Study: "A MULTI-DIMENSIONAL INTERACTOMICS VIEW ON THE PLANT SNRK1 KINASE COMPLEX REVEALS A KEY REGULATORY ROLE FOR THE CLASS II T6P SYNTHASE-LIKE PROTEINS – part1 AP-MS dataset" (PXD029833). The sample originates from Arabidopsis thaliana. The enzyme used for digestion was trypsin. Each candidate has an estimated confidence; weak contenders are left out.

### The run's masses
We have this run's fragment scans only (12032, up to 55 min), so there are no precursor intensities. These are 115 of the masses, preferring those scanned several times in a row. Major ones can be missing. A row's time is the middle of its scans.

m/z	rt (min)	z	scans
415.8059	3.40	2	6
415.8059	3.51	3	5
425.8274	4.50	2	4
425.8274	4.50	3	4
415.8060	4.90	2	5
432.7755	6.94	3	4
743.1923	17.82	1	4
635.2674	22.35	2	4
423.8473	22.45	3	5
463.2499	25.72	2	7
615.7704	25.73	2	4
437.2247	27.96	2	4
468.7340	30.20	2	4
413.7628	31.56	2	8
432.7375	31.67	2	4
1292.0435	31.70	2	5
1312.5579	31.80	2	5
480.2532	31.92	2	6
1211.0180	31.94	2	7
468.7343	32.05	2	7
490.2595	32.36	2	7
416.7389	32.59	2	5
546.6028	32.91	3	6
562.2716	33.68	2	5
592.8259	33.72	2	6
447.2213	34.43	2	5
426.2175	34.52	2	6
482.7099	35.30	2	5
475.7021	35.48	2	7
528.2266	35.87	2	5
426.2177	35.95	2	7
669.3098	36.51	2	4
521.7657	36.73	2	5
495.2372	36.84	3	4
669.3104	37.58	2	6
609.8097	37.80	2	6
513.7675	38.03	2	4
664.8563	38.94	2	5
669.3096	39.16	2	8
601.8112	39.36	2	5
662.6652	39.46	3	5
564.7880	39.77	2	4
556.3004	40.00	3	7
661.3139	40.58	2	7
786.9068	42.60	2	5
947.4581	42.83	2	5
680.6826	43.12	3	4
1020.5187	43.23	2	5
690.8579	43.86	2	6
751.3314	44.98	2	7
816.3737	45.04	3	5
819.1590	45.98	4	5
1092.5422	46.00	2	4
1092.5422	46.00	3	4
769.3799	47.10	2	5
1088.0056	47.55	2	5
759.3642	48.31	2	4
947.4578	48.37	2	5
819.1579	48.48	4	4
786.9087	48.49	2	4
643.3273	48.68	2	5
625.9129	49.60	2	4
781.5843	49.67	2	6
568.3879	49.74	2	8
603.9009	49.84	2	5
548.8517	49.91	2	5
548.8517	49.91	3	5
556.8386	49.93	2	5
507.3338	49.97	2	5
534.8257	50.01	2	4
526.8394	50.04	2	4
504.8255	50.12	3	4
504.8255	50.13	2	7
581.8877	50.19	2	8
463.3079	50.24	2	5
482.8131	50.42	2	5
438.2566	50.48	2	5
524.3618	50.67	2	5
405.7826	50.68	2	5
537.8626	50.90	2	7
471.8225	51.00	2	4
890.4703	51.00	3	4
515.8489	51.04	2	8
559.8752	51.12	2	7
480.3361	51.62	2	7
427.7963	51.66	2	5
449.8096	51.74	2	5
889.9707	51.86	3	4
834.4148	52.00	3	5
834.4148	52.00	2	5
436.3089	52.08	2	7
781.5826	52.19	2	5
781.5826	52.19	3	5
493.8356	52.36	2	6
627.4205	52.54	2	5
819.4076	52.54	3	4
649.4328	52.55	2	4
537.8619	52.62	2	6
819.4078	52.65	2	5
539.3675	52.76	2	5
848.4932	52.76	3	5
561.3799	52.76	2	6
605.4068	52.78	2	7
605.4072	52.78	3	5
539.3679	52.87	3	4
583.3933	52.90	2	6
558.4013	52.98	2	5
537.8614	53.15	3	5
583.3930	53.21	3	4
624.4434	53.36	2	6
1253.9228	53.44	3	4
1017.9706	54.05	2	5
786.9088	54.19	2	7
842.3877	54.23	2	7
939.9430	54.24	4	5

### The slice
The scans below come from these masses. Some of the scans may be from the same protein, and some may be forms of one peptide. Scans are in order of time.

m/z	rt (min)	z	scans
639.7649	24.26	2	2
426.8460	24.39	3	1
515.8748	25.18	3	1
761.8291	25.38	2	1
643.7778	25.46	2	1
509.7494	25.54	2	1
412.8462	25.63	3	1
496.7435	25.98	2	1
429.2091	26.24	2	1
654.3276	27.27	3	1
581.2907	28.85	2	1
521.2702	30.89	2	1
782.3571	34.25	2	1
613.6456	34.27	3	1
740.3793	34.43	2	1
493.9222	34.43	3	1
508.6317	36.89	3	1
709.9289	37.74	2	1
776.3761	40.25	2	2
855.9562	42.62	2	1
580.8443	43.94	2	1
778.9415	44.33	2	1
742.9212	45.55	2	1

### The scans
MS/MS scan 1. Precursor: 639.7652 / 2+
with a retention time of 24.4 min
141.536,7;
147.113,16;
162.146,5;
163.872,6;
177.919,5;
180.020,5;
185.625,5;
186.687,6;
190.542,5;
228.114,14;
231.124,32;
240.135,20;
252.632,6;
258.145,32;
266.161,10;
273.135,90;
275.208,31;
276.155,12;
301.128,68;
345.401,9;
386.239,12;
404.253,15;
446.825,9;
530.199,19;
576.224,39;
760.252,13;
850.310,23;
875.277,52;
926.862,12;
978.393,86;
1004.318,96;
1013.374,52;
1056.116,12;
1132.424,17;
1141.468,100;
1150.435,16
Likeliest peptide: HYNDDDDEKK, leaning; else HYDNDDDEKK, doubtful
The evidence is split between these peptides.
From: Uncharacterized protein (AXX17_At3g31880, A0A178VBF3), if the peptide is right
Fragment annotation for the leading candidate:
y1 147.113
internal EK-H2O 240.135
internal EK 258.145
a2 273.135
y2 275.208
b2 301.128
y3-H2O 386.239
y3 404.253
b4 530.199
b6 760.252
b7 875.277
y8 978.393
b8 1004.318
b9 1132.424
y9 1141.468

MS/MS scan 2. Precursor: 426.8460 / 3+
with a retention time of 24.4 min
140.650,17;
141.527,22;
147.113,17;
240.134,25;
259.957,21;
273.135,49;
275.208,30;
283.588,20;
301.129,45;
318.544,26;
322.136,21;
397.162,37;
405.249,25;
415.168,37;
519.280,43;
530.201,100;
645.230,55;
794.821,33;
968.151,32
Likeliest peptide: HYNDDDDEKK, fairly confident; else HYDNDDDEKK, doubtful
The evidence is split between these peptides.
From: Uncharacterized protein (AXX17_At3g31880, A0A178VBF3)
Fragment annotation for the leading candidate:
y1 147.113
a2 273.135
y2 275.208
b2 301.129
b3-H2O 397.162
b3 415.168
y4 519.280
b4 530.201
b5 645.230

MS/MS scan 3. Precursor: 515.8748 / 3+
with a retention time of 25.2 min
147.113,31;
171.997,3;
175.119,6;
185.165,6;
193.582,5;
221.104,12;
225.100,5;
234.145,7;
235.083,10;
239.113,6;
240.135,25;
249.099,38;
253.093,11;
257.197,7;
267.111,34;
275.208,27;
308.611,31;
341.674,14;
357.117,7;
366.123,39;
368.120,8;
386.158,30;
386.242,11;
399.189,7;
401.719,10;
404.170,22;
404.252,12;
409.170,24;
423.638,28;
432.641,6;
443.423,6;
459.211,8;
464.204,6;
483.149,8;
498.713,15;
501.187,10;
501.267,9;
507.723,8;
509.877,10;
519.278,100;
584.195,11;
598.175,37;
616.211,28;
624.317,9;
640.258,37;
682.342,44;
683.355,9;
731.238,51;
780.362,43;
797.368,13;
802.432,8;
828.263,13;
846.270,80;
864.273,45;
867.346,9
Likeliest peptide: EHHDDDDYDEKK, confident
From: Uncharacterized protein (AXX17_At3g31880, A0A178VBF3)
Fragment annotation:
y1 147.113
b3-H2O^2 193.582
internal HD-CO 225.100
a2 239.113
b2-H2O 249.099
internal HD 253.093
y2-H2O 257.197
b2 267.111
y2 275.208
b5-H2O^2 308.611
y5^2 341.674
b6-H2O^2 366.123
internal HDD 368.120
b3-H2O 386.158
y3-H2O 386.242
y6^2 399.189
b3 404.170
y3 404.252
b7-H2O^2 423.638
b7^2 432.641
internal HDDD 483.149
b4-H2O 501.187
y4-H2O 501.267
precursor-H2O^3 509.877
y4 519.278
b5-H2O 616.211
y10^2 640.258
y5 682.342
b6-H2O 731.238
y6 797.368
b7-H2O 846.270
b7 864.273

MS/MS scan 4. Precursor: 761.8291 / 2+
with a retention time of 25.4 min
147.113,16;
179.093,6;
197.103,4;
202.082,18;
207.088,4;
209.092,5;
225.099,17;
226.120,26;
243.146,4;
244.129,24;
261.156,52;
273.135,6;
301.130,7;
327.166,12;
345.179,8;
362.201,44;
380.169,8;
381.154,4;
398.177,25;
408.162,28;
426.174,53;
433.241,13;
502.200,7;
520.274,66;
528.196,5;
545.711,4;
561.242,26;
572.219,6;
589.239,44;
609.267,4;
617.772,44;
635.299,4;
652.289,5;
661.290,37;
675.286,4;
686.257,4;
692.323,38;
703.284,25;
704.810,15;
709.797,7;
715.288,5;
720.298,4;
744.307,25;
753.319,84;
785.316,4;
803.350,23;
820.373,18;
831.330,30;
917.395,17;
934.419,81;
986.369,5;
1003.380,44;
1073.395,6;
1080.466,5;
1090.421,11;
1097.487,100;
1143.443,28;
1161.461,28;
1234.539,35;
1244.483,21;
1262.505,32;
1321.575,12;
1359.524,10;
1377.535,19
Likeliest peptide: NSSHYNQGDSATNK, confident
From: Protein MODIFIER OF SNC1 1 (MOS1, Q9SB63)
Fragment annotation:
y1 147.113
internal SH-CO 197.103
b2 202.082
internal SH-H2O 207.088
internal SH 225.099
y2-H2O 243.146
y2-NH3 244.129
y2 261.156
internal HY-CO 273.135
internal HY 301.130
y3-NH3 345.179
y3 362.201
a4 398.177
b4-H2O 408.162
b4 426.174
y4 433.241
b9^2 502.200
y5 520.274
b10^2 545.711
a5 561.242
b5-NH3 572.219
b5 589.239
y11-NH3^2 609.267
y11^2 617.772
y6 635.299
y12-H2O^2 652.289
y12^2 661.290
y7-NH3 675.286
b6-NH3 686.257
y7 692.323
b6 703.284
y13^2 704.810
precursor-NH3^2 753.319
y8-NH3 803.350
y8 820.373
b7 831.330
y9-NH3 917.395
y9 934.419
b9-NH3 986.369
b9 1003.380
b10-NH3 1073.395
y10-NH3 1080.466
b10 1090.421
y10 1097.487
b11-H2O 1143.443
b11 1161.461
y11 1234.539
b12-H2O 1244.483
b12 1262.505
y12 1321.575
b13-NH3 1359.524

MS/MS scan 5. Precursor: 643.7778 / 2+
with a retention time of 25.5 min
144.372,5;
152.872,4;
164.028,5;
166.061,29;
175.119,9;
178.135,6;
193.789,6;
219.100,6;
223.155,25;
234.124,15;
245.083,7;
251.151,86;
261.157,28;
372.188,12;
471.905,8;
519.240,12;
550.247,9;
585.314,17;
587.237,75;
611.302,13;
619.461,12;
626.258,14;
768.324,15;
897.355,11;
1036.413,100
Likeliest peptide: LHGDESEEENK, fairly confident
From: hypothetical protein (AXX17_At3g51580, A0A178VIF3)
Fragment annotation:
a2 223.155
b2 251.151
y2 261.157
y3-H2O 372.188
y4 519.240
y10^2 587.237
b7 768.324
b8 897.355
y9 1036.413

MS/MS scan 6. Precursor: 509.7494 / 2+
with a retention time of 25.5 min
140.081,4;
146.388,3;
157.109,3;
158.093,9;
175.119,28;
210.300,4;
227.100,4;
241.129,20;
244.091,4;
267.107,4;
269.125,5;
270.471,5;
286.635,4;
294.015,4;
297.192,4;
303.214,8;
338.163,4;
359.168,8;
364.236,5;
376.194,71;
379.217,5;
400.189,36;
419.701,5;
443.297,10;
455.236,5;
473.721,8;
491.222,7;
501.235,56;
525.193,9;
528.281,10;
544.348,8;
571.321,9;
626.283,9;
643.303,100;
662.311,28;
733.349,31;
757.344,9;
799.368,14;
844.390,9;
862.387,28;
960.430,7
Likeliest peptide: REIEDNSR, confident
From: Protein transport protein SEC31 homolog B (SEC31B, Q8L611)
Fragment annotation:
y1-H2O 157.109
y1-NH3 158.093
y1 175.119
b2-NH3 269.125
y3-NH3 359.168
y3 376.194
y4 491.222
precursor-NH3^2 501.235
b4 528.281
b5-NH3 626.283
b5 643.303
y6 733.349
b6 757.344
b7 844.390
y7 862.387

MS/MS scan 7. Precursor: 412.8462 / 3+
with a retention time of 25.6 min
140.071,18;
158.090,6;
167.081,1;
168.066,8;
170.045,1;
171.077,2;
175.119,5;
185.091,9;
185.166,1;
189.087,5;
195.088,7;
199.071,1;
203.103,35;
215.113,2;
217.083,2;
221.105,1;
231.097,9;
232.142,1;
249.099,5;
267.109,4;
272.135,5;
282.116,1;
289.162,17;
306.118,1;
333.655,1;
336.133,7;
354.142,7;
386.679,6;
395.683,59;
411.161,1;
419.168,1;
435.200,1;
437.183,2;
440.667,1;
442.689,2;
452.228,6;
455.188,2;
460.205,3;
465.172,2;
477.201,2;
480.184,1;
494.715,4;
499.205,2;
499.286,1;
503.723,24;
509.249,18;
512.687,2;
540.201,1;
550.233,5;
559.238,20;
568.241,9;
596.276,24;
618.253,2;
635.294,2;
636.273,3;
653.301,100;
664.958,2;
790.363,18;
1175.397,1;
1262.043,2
Likeliest peptide: TESEHGSGYGGR, confident
From: Uncharacterized protein (AXX17_At3g31880, A0A178VBF3)
Fragment annotation:
y1-NH3 158.090
y1 175.119
internal ES-CO 189.087
internal HG 195.088
internal ES-H2O 199.071
a2 203.103
y2-NH3 215.113
internal ES 217.083
b2 231.097
y2 232.142
internal EH-H2O 249.099
internal EH 267.109
y3-NH3 272.135
y3 289.162
internal SEH-H2O 336.133
internal SEH 354.142
y8-H2O^2 386.679
y8^2 395.683
internal SEHG 411.161
y4-NH3 435.200
y4 452.228
y9^2 460.205
y10-H2O^2 494.715
y10^2 503.723
y5 509.249
y11-H2O^2 559.238
y11^2 568.241
y6 596.276
y7-H2O 635.294
y7-NH3 636.273
y7 653.301
y8 790.363

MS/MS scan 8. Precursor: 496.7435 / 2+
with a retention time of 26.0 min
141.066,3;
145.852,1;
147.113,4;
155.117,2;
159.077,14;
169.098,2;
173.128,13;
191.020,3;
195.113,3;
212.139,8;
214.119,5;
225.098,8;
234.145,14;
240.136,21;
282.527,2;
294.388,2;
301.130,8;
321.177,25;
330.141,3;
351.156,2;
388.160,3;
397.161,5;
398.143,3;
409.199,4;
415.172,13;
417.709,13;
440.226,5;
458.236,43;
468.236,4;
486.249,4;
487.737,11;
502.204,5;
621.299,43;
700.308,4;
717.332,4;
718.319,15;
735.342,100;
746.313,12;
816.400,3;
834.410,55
Likeliest peptide: GTVNYHSSK, confident
From: Protein MODIFIER OF SNC1 1 (MOS1, Q9SB63)
Fragment annotation:
b2-H2O 141.066
y1 147.113
b2 159.077
internal VN 214.119
internal HS 225.098
y2 234.145
b3-H2O 240.136
internal YH 301.130
y3 321.177
internal YHS 388.160
y7-NH3^2 409.199
internal NYH 415.172
y7^2 417.709
y4-H2O 440.226
y4 458.236
y8^2 468.236
precursor-H2O^2 487.737
internal NYHS 502.204
y5 621.299
y6-H2O 717.332
y6-NH3 718.319
y6 735.342
y7-H2O 816.400
y7 834.410

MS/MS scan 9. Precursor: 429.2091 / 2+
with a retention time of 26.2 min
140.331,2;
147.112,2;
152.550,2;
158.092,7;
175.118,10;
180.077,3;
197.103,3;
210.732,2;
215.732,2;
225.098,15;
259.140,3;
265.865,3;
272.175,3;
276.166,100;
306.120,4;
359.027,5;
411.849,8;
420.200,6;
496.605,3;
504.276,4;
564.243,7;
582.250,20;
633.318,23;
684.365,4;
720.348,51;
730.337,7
Likeliest peptide: HSEIDTR, confident
From: T23J18.15 (Q9LPY6)
Fragment annotation:
y1-NH3 158.092
y1 175.118
a2 197.103
b2 225.098
y2-NH3 259.140
y2 276.166
precursor-H2O^2 420.200
y4 504.276
b5-H2O 564.243
b5 582.250
y5 633.318
y6 720.348

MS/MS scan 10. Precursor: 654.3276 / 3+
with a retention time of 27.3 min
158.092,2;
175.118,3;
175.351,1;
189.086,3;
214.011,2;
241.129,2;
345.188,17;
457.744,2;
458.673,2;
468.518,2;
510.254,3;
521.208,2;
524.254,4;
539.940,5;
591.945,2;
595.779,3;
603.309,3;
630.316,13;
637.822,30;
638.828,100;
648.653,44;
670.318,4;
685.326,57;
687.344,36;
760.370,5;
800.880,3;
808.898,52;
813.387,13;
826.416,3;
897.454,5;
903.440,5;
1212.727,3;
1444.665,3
Likeliest peptide: STRPQDAGPHARPPSSSGR, confident
From: Protein MODIFIER OF SNC1 1 (MOS1, Q9SB63)
Fragment annotation:
y1-NH3 158.092
y1 175.118
b2 189.086
b3 345.188
y9^2 457.744
b10^2 524.254
y12^2 603.309
y13-NH3^2 630.316
b12^2 637.822
y13^2 638.828
precursor-NH3^3 648.653
y7-NH3 670.318
b6 685.326
y7 687.344
y15^2 760.370
y16^2 808.898
b8 813.387
y8-NH3 826.416
y9-NH3 897.454

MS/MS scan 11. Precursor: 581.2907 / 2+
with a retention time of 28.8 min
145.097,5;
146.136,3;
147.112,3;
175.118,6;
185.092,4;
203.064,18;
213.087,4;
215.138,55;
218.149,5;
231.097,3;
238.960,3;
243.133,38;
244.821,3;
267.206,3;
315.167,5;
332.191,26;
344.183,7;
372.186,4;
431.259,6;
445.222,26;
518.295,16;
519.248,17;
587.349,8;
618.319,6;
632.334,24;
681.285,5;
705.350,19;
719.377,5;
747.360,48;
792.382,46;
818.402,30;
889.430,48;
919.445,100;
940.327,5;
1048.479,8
Likeliest peptide: LETADNSVNAK, confident
From: Eukaryotic translation initiation factor 4G (EIF4G, Q76E23)
Fragment annotation:
y1 147.112
internal ET-H2O 213.087
a2 215.138
y2 218.149
internal ET 231.097
b2 243.133
y3-NH3 315.167
y3 332.191
b3 344.183
internal SVNA 372.186
y4 431.259
y5 518.295
y6 632.334
y7 747.360
y8 818.402
y9 919.445
y10 1048.479

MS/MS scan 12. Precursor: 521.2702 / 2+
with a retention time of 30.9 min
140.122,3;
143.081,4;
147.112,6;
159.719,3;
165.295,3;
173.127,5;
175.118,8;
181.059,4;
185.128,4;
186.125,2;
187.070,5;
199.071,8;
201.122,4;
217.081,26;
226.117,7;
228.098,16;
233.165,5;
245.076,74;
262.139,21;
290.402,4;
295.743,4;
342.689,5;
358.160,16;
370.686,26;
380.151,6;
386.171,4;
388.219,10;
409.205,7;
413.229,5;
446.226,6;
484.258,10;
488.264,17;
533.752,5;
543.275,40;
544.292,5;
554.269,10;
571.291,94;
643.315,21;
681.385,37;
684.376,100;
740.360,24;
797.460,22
Likeliest peptide: DEIISAHTR, confident
From: Uncharacterized protein (At3g45630, A0A654FD35)
Fragment annotation:
internal IS-CO 173.127
y1 175.118
internal IS 201.122
a2 217.081
b2 245.076
y6^2 342.689
b3 358.160
y3 413.229
y4 484.258
y5-NH3 554.269
y5 571.291
y6 684.376
y7 797.460

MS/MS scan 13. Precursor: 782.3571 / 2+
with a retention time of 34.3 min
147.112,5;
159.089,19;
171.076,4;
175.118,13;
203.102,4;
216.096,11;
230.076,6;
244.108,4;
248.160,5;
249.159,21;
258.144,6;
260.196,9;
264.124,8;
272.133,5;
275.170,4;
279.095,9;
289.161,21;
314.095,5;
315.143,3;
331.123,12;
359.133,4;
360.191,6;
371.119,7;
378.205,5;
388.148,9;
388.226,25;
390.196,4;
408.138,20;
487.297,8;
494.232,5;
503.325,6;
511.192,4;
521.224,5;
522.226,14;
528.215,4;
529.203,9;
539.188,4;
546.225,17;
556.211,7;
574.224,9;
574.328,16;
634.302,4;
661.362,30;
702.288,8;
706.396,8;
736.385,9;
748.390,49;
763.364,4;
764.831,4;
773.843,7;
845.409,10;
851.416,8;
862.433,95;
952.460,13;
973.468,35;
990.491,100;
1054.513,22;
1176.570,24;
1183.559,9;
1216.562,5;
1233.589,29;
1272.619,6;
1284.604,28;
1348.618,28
Likeliest peptide: TNDGWQNSSSVVNR, confident
From: Protein MODIFIER OF SNC1 1 (MOS1, Q9SB63)
Fragment annotation:
immonium W 159.089
y1 175.118
b2 216.096
internal ND 230.076
internal GW 244.108
y2-NH3 272.133
y2 289.161
b3-NH3 314.095
internal WQ 315.143
b3 331.123
internal DGW 359.133
b4-NH3 371.119
b4 388.148
y3 388.226
y4 487.297
a5 546.225
b5-H2O 556.211
b5 574.224
y5 574.328
y6 661.362
b6 702.288
y7 748.390
precursor-NH3^2 773.843
y8-NH3 845.409
y8 862.433
y9-NH3 973.468
y9 990.491
y10 1176.570
y11-NH3 1216.562
y11 1233.589
y12 1348.618

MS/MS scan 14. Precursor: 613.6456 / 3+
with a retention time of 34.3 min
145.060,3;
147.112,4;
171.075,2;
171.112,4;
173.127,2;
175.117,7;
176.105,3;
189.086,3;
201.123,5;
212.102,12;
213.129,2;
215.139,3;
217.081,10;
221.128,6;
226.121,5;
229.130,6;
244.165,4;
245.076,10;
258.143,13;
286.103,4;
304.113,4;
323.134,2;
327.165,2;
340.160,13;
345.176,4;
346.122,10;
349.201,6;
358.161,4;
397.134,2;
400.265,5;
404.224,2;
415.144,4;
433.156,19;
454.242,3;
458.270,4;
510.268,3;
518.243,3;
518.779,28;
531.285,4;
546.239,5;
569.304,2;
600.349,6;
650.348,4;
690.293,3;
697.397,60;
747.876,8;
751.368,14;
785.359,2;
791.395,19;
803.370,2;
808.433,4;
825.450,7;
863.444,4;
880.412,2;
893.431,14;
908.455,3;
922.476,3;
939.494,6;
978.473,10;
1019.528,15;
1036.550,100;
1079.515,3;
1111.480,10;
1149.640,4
Likeliest peptide: SGLSTDEIPNQPAERPK, confident
From: T23J18.15 (Q9LPY6)
Fragment annotation:
b2 145.060
y1 147.112
internal ST-H2O 171.075
internal GL 171.112
internal LS-CO 173.127
internal ST 189.086
internal LS 201.123
internal PN 212.102
internal TD 217.081
y2 244.165
internal DE 245.076
b3 258.143
internal STD-H2O 286.103
internal STD 304.113
b4-H2O 327.165
internal PNQ 340.160
b4 345.176
internal TDE 346.122
y6^2 349.201
internal DEI 358.161
y3 400.265
y7-H2O^2 404.224
internal STDE 433.156
internal PAER 454.242
y9-NH3^2 510.268
y9^2 518.779
y5 600.349
b7 690.293
y6 697.397
y13^2 747.876
b8-H2O 785.359
y14^2 791.395
b8 803.370
y7-NH3 808.433
y7 825.450
y8-NH3 922.476
y8 939.494
y9-NH3 1019.528
y9 1036.550
y10 1149.640

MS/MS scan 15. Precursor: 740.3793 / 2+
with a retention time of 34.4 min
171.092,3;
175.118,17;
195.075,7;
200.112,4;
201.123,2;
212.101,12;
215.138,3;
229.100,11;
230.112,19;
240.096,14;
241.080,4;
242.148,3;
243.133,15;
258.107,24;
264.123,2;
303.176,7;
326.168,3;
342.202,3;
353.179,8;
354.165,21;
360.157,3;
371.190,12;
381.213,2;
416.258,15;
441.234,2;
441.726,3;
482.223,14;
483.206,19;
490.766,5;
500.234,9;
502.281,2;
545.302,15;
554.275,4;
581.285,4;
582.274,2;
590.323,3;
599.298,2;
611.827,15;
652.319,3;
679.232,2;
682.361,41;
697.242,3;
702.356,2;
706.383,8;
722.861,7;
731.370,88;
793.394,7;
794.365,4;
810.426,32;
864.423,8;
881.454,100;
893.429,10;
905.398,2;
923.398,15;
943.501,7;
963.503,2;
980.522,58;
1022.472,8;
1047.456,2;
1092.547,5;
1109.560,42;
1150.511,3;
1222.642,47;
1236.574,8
Likeliest peptide: QELEVAQHELQR, confident
From: Protein FLX-like 1 (FLXL1, Q93V84)
Fragment annotation:
y1 175.118
internal EL-CO 215.138
a2 230.112
b2-H2O 240.096
b2-NH3 241.080
internal LQ 242.148
internal EL 243.133
b2 258.107
y2 303.176
internal LEV 342.202
b3-H2O 353.179
b3-NH3 354.165
b3 371.190
y3 416.258
y7^2 441.234
b4-H2O 482.223
b4-NH3 483.206
y8^2 490.766
b4 500.234
y4 545.302
b5-H2O 581.285
b5-NH3 582.274
b5 599.298
y10^2 611.827
b6-H2O 652.319
y5 682.361
precursor-H2O^2 731.370
y6-NH3 793.394
y6 810.426
y7-NH3 864.423
y7 881.454
y8-NH3 963.503
y8 980.522
b9-NH3 1047.456
y9-NH3 1092.547
y9 1109.560
y10 1222.642

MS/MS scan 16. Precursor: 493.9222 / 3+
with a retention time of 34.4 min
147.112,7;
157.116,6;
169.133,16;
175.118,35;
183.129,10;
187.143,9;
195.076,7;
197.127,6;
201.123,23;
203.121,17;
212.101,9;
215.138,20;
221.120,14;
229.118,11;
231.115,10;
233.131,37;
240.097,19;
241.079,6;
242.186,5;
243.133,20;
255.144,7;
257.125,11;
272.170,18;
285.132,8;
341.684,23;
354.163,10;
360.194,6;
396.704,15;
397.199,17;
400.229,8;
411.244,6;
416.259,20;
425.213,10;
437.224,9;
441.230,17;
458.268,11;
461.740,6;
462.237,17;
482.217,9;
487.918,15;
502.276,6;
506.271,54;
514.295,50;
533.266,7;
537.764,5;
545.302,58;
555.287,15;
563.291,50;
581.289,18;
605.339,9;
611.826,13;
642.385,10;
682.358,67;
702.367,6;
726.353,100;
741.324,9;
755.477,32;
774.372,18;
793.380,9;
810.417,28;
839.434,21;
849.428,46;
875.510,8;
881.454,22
The same neutral mass as scan 15, at another charge and at about the same time. Shared peaks include that scan's y1, y3, y4, y5, y6, y7, y7^2 and y10^2.
Likeliest peptide: QELEVAQHELQR, confident
From: Protein FLX-like 1 (FLXL1, Q93V84)
Fragment annotation:
y1 175.118
b2-H2O 240.097
b2-NH3 241.079
y5^2 341.684
b3-NH3 354.163
y6-H2O^2 396.704
y6-NH3^2 397.199
y3 416.259
y7^2 441.230
b4-H2O 482.217
precursor-H2O^3 487.918
y4 545.302
y9^2 555.287
b5-H2O 581.289
y10^2 611.826
y5 682.358
y6 810.417
y7 881.454

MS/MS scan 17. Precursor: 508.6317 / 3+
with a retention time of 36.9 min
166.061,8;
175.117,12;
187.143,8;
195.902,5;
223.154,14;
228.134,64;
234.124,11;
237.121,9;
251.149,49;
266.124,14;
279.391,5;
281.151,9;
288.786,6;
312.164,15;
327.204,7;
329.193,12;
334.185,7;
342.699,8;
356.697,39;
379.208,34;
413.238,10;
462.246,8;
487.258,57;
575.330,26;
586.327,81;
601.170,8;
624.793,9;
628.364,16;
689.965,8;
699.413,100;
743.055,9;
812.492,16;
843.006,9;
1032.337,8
Likeliest peptide: LHQPVHLLVGTPGR, confident
From: DEAD-box ATP-dependent RNA helicase 12 (RH12, Q9M2E0)
Fragment annotation:
y1 175.117
a2 223.154
b2 251.149
internal HQ 266.124
y3-NH3 312.164
y3 329.193
internal PVH 334.185
b6^2 356.697
b3 379.208
b7^2 413.238
internal HQPV 462.246
y5 487.258
b5 575.330
y6 586.327
y12-H2O^2 628.364
y7 699.413
y8 812.492

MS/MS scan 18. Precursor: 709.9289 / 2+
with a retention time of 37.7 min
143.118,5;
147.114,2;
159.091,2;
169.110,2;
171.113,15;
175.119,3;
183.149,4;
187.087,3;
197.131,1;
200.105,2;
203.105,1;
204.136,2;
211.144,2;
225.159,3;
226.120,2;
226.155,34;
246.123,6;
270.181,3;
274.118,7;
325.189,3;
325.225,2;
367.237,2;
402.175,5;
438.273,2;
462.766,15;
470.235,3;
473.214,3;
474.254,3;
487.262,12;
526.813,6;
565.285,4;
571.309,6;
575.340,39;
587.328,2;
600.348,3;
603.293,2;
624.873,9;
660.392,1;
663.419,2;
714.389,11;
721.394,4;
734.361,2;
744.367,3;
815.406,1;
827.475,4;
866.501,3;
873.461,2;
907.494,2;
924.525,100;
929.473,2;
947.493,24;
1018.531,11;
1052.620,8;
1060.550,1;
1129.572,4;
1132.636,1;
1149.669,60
Likeliest peptide: VAVPKPINLPSQR, confident
From: Protein MODIFIER OF SNC1 1 (MOS1, Q9SB63)
Fragment annotation:
a2 143.118
b2 171.113
y1 175.119
internal PI-CO 183.149
internal PI 211.144
internal PK 226.155
b3 270.181
internal PIN 325.189
internal VPK 325.225
b4 367.237
internal PINL 438.273
y8^2 462.766
y4-NH3 470.235
y4 487.262
y9^2 526.813
y10^2 575.340
y5 600.348
y11^2 624.873
y12^2 660.392
internal PKPINL 663.419
y6 714.389
y7 827.475
y8-NH3 907.494
y8 924.525
y9 1052.620
y10-NH3 1132.636
y10 1149.669

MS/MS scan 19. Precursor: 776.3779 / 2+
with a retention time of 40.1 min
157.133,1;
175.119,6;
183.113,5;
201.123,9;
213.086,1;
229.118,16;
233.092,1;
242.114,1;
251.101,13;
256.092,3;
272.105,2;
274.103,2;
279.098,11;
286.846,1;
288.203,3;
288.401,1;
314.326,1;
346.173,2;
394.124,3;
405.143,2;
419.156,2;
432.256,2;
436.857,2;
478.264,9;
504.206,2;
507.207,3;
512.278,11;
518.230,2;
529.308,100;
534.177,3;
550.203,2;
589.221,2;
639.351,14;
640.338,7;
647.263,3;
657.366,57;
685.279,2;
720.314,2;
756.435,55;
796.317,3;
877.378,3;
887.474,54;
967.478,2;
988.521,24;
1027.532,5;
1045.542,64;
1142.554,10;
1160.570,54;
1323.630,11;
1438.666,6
Likeliest peptide: none found

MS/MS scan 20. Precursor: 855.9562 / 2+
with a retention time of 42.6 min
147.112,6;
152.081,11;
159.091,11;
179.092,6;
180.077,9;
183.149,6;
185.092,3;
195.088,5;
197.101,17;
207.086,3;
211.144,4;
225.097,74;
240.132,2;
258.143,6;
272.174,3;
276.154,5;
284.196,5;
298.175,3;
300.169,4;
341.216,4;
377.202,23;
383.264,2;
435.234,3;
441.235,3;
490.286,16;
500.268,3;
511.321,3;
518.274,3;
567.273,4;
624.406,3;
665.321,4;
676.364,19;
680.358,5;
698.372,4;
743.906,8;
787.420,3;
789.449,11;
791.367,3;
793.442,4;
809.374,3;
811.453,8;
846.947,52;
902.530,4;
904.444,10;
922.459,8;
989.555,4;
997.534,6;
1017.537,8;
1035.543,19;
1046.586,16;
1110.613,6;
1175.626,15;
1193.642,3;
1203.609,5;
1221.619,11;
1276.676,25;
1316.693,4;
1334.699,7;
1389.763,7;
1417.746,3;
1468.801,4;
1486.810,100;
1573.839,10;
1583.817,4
Likeliest peptide: HSPLTEGSILWITEK, confident
From: H/ACA ribonucleoprotein complex non-core subunit NAF1 (AT9943_LOCUS229, A0A7G2DTZ7)
Fragment annotation:
y1 147.112
immonium W 159.091
internal PL-CO 183.149
internal SP 185.092
a2 197.101
b2-H2O 207.086
internal PL 211.144
b2 225.097
y2-H2O 258.143
internal LW-CO 272.174
y2 276.154
internal SPL 298.175
internal LW 300.169
y3 377.202
b4 435.234
internal PLTE 441.235
y4 490.286
b10^2 518.274
b6 665.321
y5 676.364
y13^2 743.906
y14^2 787.420
y6 789.449
b8-H2O 791.367
b8 809.374
precursor-H2O^2 846.947
y7 902.530
b9-H2O 904.444
b9 922.459
y8 989.555
b10-H2O 1017.537
b10 1035.543
y9 1046.586
y10 1175.626
b11-H2O 1203.609
b11 1221.619
y11 1276.676
b12-H2O 1316.693
b12 1334.699
y12 1389.763
b13-H2O 1417.746
y13-H2O 1468.801
y13 1486.810
y14 1573.839

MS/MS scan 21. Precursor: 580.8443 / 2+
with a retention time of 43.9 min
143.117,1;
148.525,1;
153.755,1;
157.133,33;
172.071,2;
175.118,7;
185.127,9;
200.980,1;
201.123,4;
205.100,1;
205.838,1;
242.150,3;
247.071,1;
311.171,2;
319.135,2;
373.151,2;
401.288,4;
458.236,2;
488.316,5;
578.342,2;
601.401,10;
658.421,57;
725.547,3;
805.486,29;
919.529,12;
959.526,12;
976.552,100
Likeliest peptide: AIGNFGLSLLR, confident
From: Methylthioribose-1-phosphate isomerase (At2g05830, Q9ZUG4)
Fragment annotation:
a2 157.133
internal GN 172.071
y1 175.118
b2 185.127
internal LS 201.123
b3 242.150
y3 401.288
y4 488.316
y5 601.401
y6 658.421
y7 805.486
y8 919.529
y9-NH3 959.526
y9 976.552

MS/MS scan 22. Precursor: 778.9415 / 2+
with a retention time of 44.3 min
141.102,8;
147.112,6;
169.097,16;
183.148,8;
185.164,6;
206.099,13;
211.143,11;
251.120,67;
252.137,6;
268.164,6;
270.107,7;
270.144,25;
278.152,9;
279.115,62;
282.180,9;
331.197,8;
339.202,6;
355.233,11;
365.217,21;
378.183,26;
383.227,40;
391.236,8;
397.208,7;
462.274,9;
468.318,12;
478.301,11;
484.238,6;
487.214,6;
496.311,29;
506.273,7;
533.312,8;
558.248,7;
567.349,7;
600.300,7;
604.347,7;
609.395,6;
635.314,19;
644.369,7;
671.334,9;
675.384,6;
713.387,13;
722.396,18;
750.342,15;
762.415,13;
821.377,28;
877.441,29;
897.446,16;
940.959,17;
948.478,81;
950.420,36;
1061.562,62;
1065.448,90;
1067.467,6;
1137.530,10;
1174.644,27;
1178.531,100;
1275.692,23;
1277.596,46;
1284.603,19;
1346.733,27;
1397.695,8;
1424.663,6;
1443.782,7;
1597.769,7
Likeliest peptide: IPATLIADSAAAALMK, confident
From: Methylthioribose-1-phosphate isomerase (At2g05830, Q9ZUG4)
Fragment annotation:
y1 147.112
a2 183.148
b2 211.143
internal PAT 270.144
y2 278.152
b3 282.180
a4 355.233
b4-H2O 365.217
b4 383.227
y3 391.236
y4 462.274
a5 468.318
b5-H2O 478.301
b5 496.311
y5 533.312
internal PATLIA 567.349
y6 604.347
b6 609.395
y7 675.384
y15-H2O^2 713.387
y15^2 722.396
y8 762.415
y9 877.441
y10 948.478
y11 1061.562
y12 1174.644
y13 1275.692
y14 1346.733
y15 1443.782
Probable second peptide in the scan: MFVLDEADEMLSR, 2+, precursor 778.36. Ions: b2 279.115, b3 378.183, y4 506.273, y5 635.314, y6 750.342, y7 821.377, y8 950.420, y9 1065.448, y10 1178.531, y11 1277.596, y12 1424.663

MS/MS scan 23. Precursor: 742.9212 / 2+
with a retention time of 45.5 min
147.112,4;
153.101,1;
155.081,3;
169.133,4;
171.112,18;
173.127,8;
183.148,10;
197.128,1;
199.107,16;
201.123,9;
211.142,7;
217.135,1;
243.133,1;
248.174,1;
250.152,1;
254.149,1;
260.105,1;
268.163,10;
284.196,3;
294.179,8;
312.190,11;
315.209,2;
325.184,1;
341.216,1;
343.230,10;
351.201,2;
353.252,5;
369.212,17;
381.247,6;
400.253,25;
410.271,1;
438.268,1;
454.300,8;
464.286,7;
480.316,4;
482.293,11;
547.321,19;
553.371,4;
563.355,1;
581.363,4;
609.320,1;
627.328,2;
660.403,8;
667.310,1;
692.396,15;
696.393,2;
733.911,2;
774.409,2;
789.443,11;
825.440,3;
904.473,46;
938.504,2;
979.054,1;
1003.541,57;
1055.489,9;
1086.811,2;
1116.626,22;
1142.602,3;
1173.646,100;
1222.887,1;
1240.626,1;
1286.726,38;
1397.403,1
Likeliest peptide: TPLGLVDEIFGPVK, confident
From: H/ACA ribonucleoprotein complex non-core subunit NAF1 (AT9943_LOCUS229, A0A7G2DTZ7)
Fragment annotation:
y1 147.112
internal GP 155.081
internal PV-CO 169.133
a2 171.112
internal PL-CO 183.148
internal PV 197.128
b2 199.107
internal PL 211.142
internal EI 243.133
internal GPV 254.149
internal PLG 268.163
a3 284.196
b3-H2O 294.179
b3 312.190
a4 341.216
y3 343.230
b4-H2O 351.201
b4 369.212
internal PLGL 381.247
y4 400.253
a5 454.300
b5-H2O 464.286
internal PLGLV 480.316
b5 482.293
y5 547.321
a6 553.371
b6-H2O 563.355
b6 581.363
y6 660.403
y13^2 692.396
b7 696.393
precursor-H2O^2 733.911
y7 789.443
y8 904.473
y9 1003.541
y10 1116.626
b11 1142.602
y11 1173.646
y12 1286.726

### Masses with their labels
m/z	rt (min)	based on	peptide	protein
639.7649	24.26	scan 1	HYNDDDDEKK (uncertain)	Uncharacterized protein (A0A178VBF3), if the peptide is right
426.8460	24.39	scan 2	HYNDDDDEKK	Uncharacterized protein (A0A178VBF3)
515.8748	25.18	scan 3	EHHDDDDYDEKK	Uncharacterized protein (A0A178VBF3)
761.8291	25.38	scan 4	NSSHYNQGDSATNK	MOS1
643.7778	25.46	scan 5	LHGDESEEENK	hypothetical protein (A0A178VIF3)
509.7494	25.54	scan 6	REIEDNSR	SEC31B
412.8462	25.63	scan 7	TESEHGSGYGGR	Uncharacterized protein (A0A178VBF3)
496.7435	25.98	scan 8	GTVNYHSSK	MOS1
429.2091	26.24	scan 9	HSEIDTR	T23J18.15 (Q9LPY6)
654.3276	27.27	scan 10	STRPQDAGPHARPPSSSGR	MOS1
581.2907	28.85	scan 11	LETADNSVNAK	EIF4G
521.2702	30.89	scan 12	DEIISAHTR	Uncharacterized protein (A0A654FD35)
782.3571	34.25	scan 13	TNDGWQNSSSVVNR	MOS1
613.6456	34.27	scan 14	SGLSTDEIPNQPAERPK	T23J18.15 (Q9LPY6)
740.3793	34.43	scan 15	QELEVAQHELQR	FLXL1
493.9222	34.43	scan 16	QELEVAQHELQR	FLXL1
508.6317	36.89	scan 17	LHQPVHLLVGTPGR	RH12
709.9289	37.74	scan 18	VAVPKPINLPSQR	MOS1
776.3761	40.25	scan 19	unknown	-
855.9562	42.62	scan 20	HSPLTEGSILWITEK	H/ACA ribonucleoprotein complex non-core subunit NAF1 (A0A7G2DTZ7)
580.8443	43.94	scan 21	AIGNFGLSLLR	At2g05830
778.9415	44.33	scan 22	IPATLIADSAAAALMK	At2g05830
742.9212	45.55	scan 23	TPLGLVDEIFGPVK	H/ACA ribonucleoprotein complex non-core subunit NAF1 (A0A7G2DTZ7)

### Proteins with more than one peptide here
- Scans 2, 3 and 7: 3 peptides of Uncharacterized protein (AXX17_At3g31880, A0A178VBF3). These scans cover residues 114-125, 195-206 and 223-232 of its 312 residues. Scan 1 may belong here too.
- Scans 4, 8, 10, 13 and 18: 5 peptides of Protein MODIFIER OF SNC1 1 (MOS1, Q9SB63). These scans cover residues 25-37, 205-223, 520-533, 567-580 and 1115-1123 of its 1412 residues.
- Scans 9 and 14: 2 peptides of T23J18.15 (Q9LPY6). These scans cover residues 214-220 and 373-389 of its 617 residues.
- Scans 20 and 23: 2 peptides of H/ACA ribonucleoprotein complex non-core subunit NAF1 (AT9943_LOCUS229, A0A7G2DTZ7). These scans cover residues 387-401 and 403-416 of its 1061 residues.
- Scans 21 and 22: 2 peptides of Methylthioribose-1-phosphate isomerase (At2g05830, Q9ZUG4). These scans cover residues 148-158 and 226-241 of its 374 residues.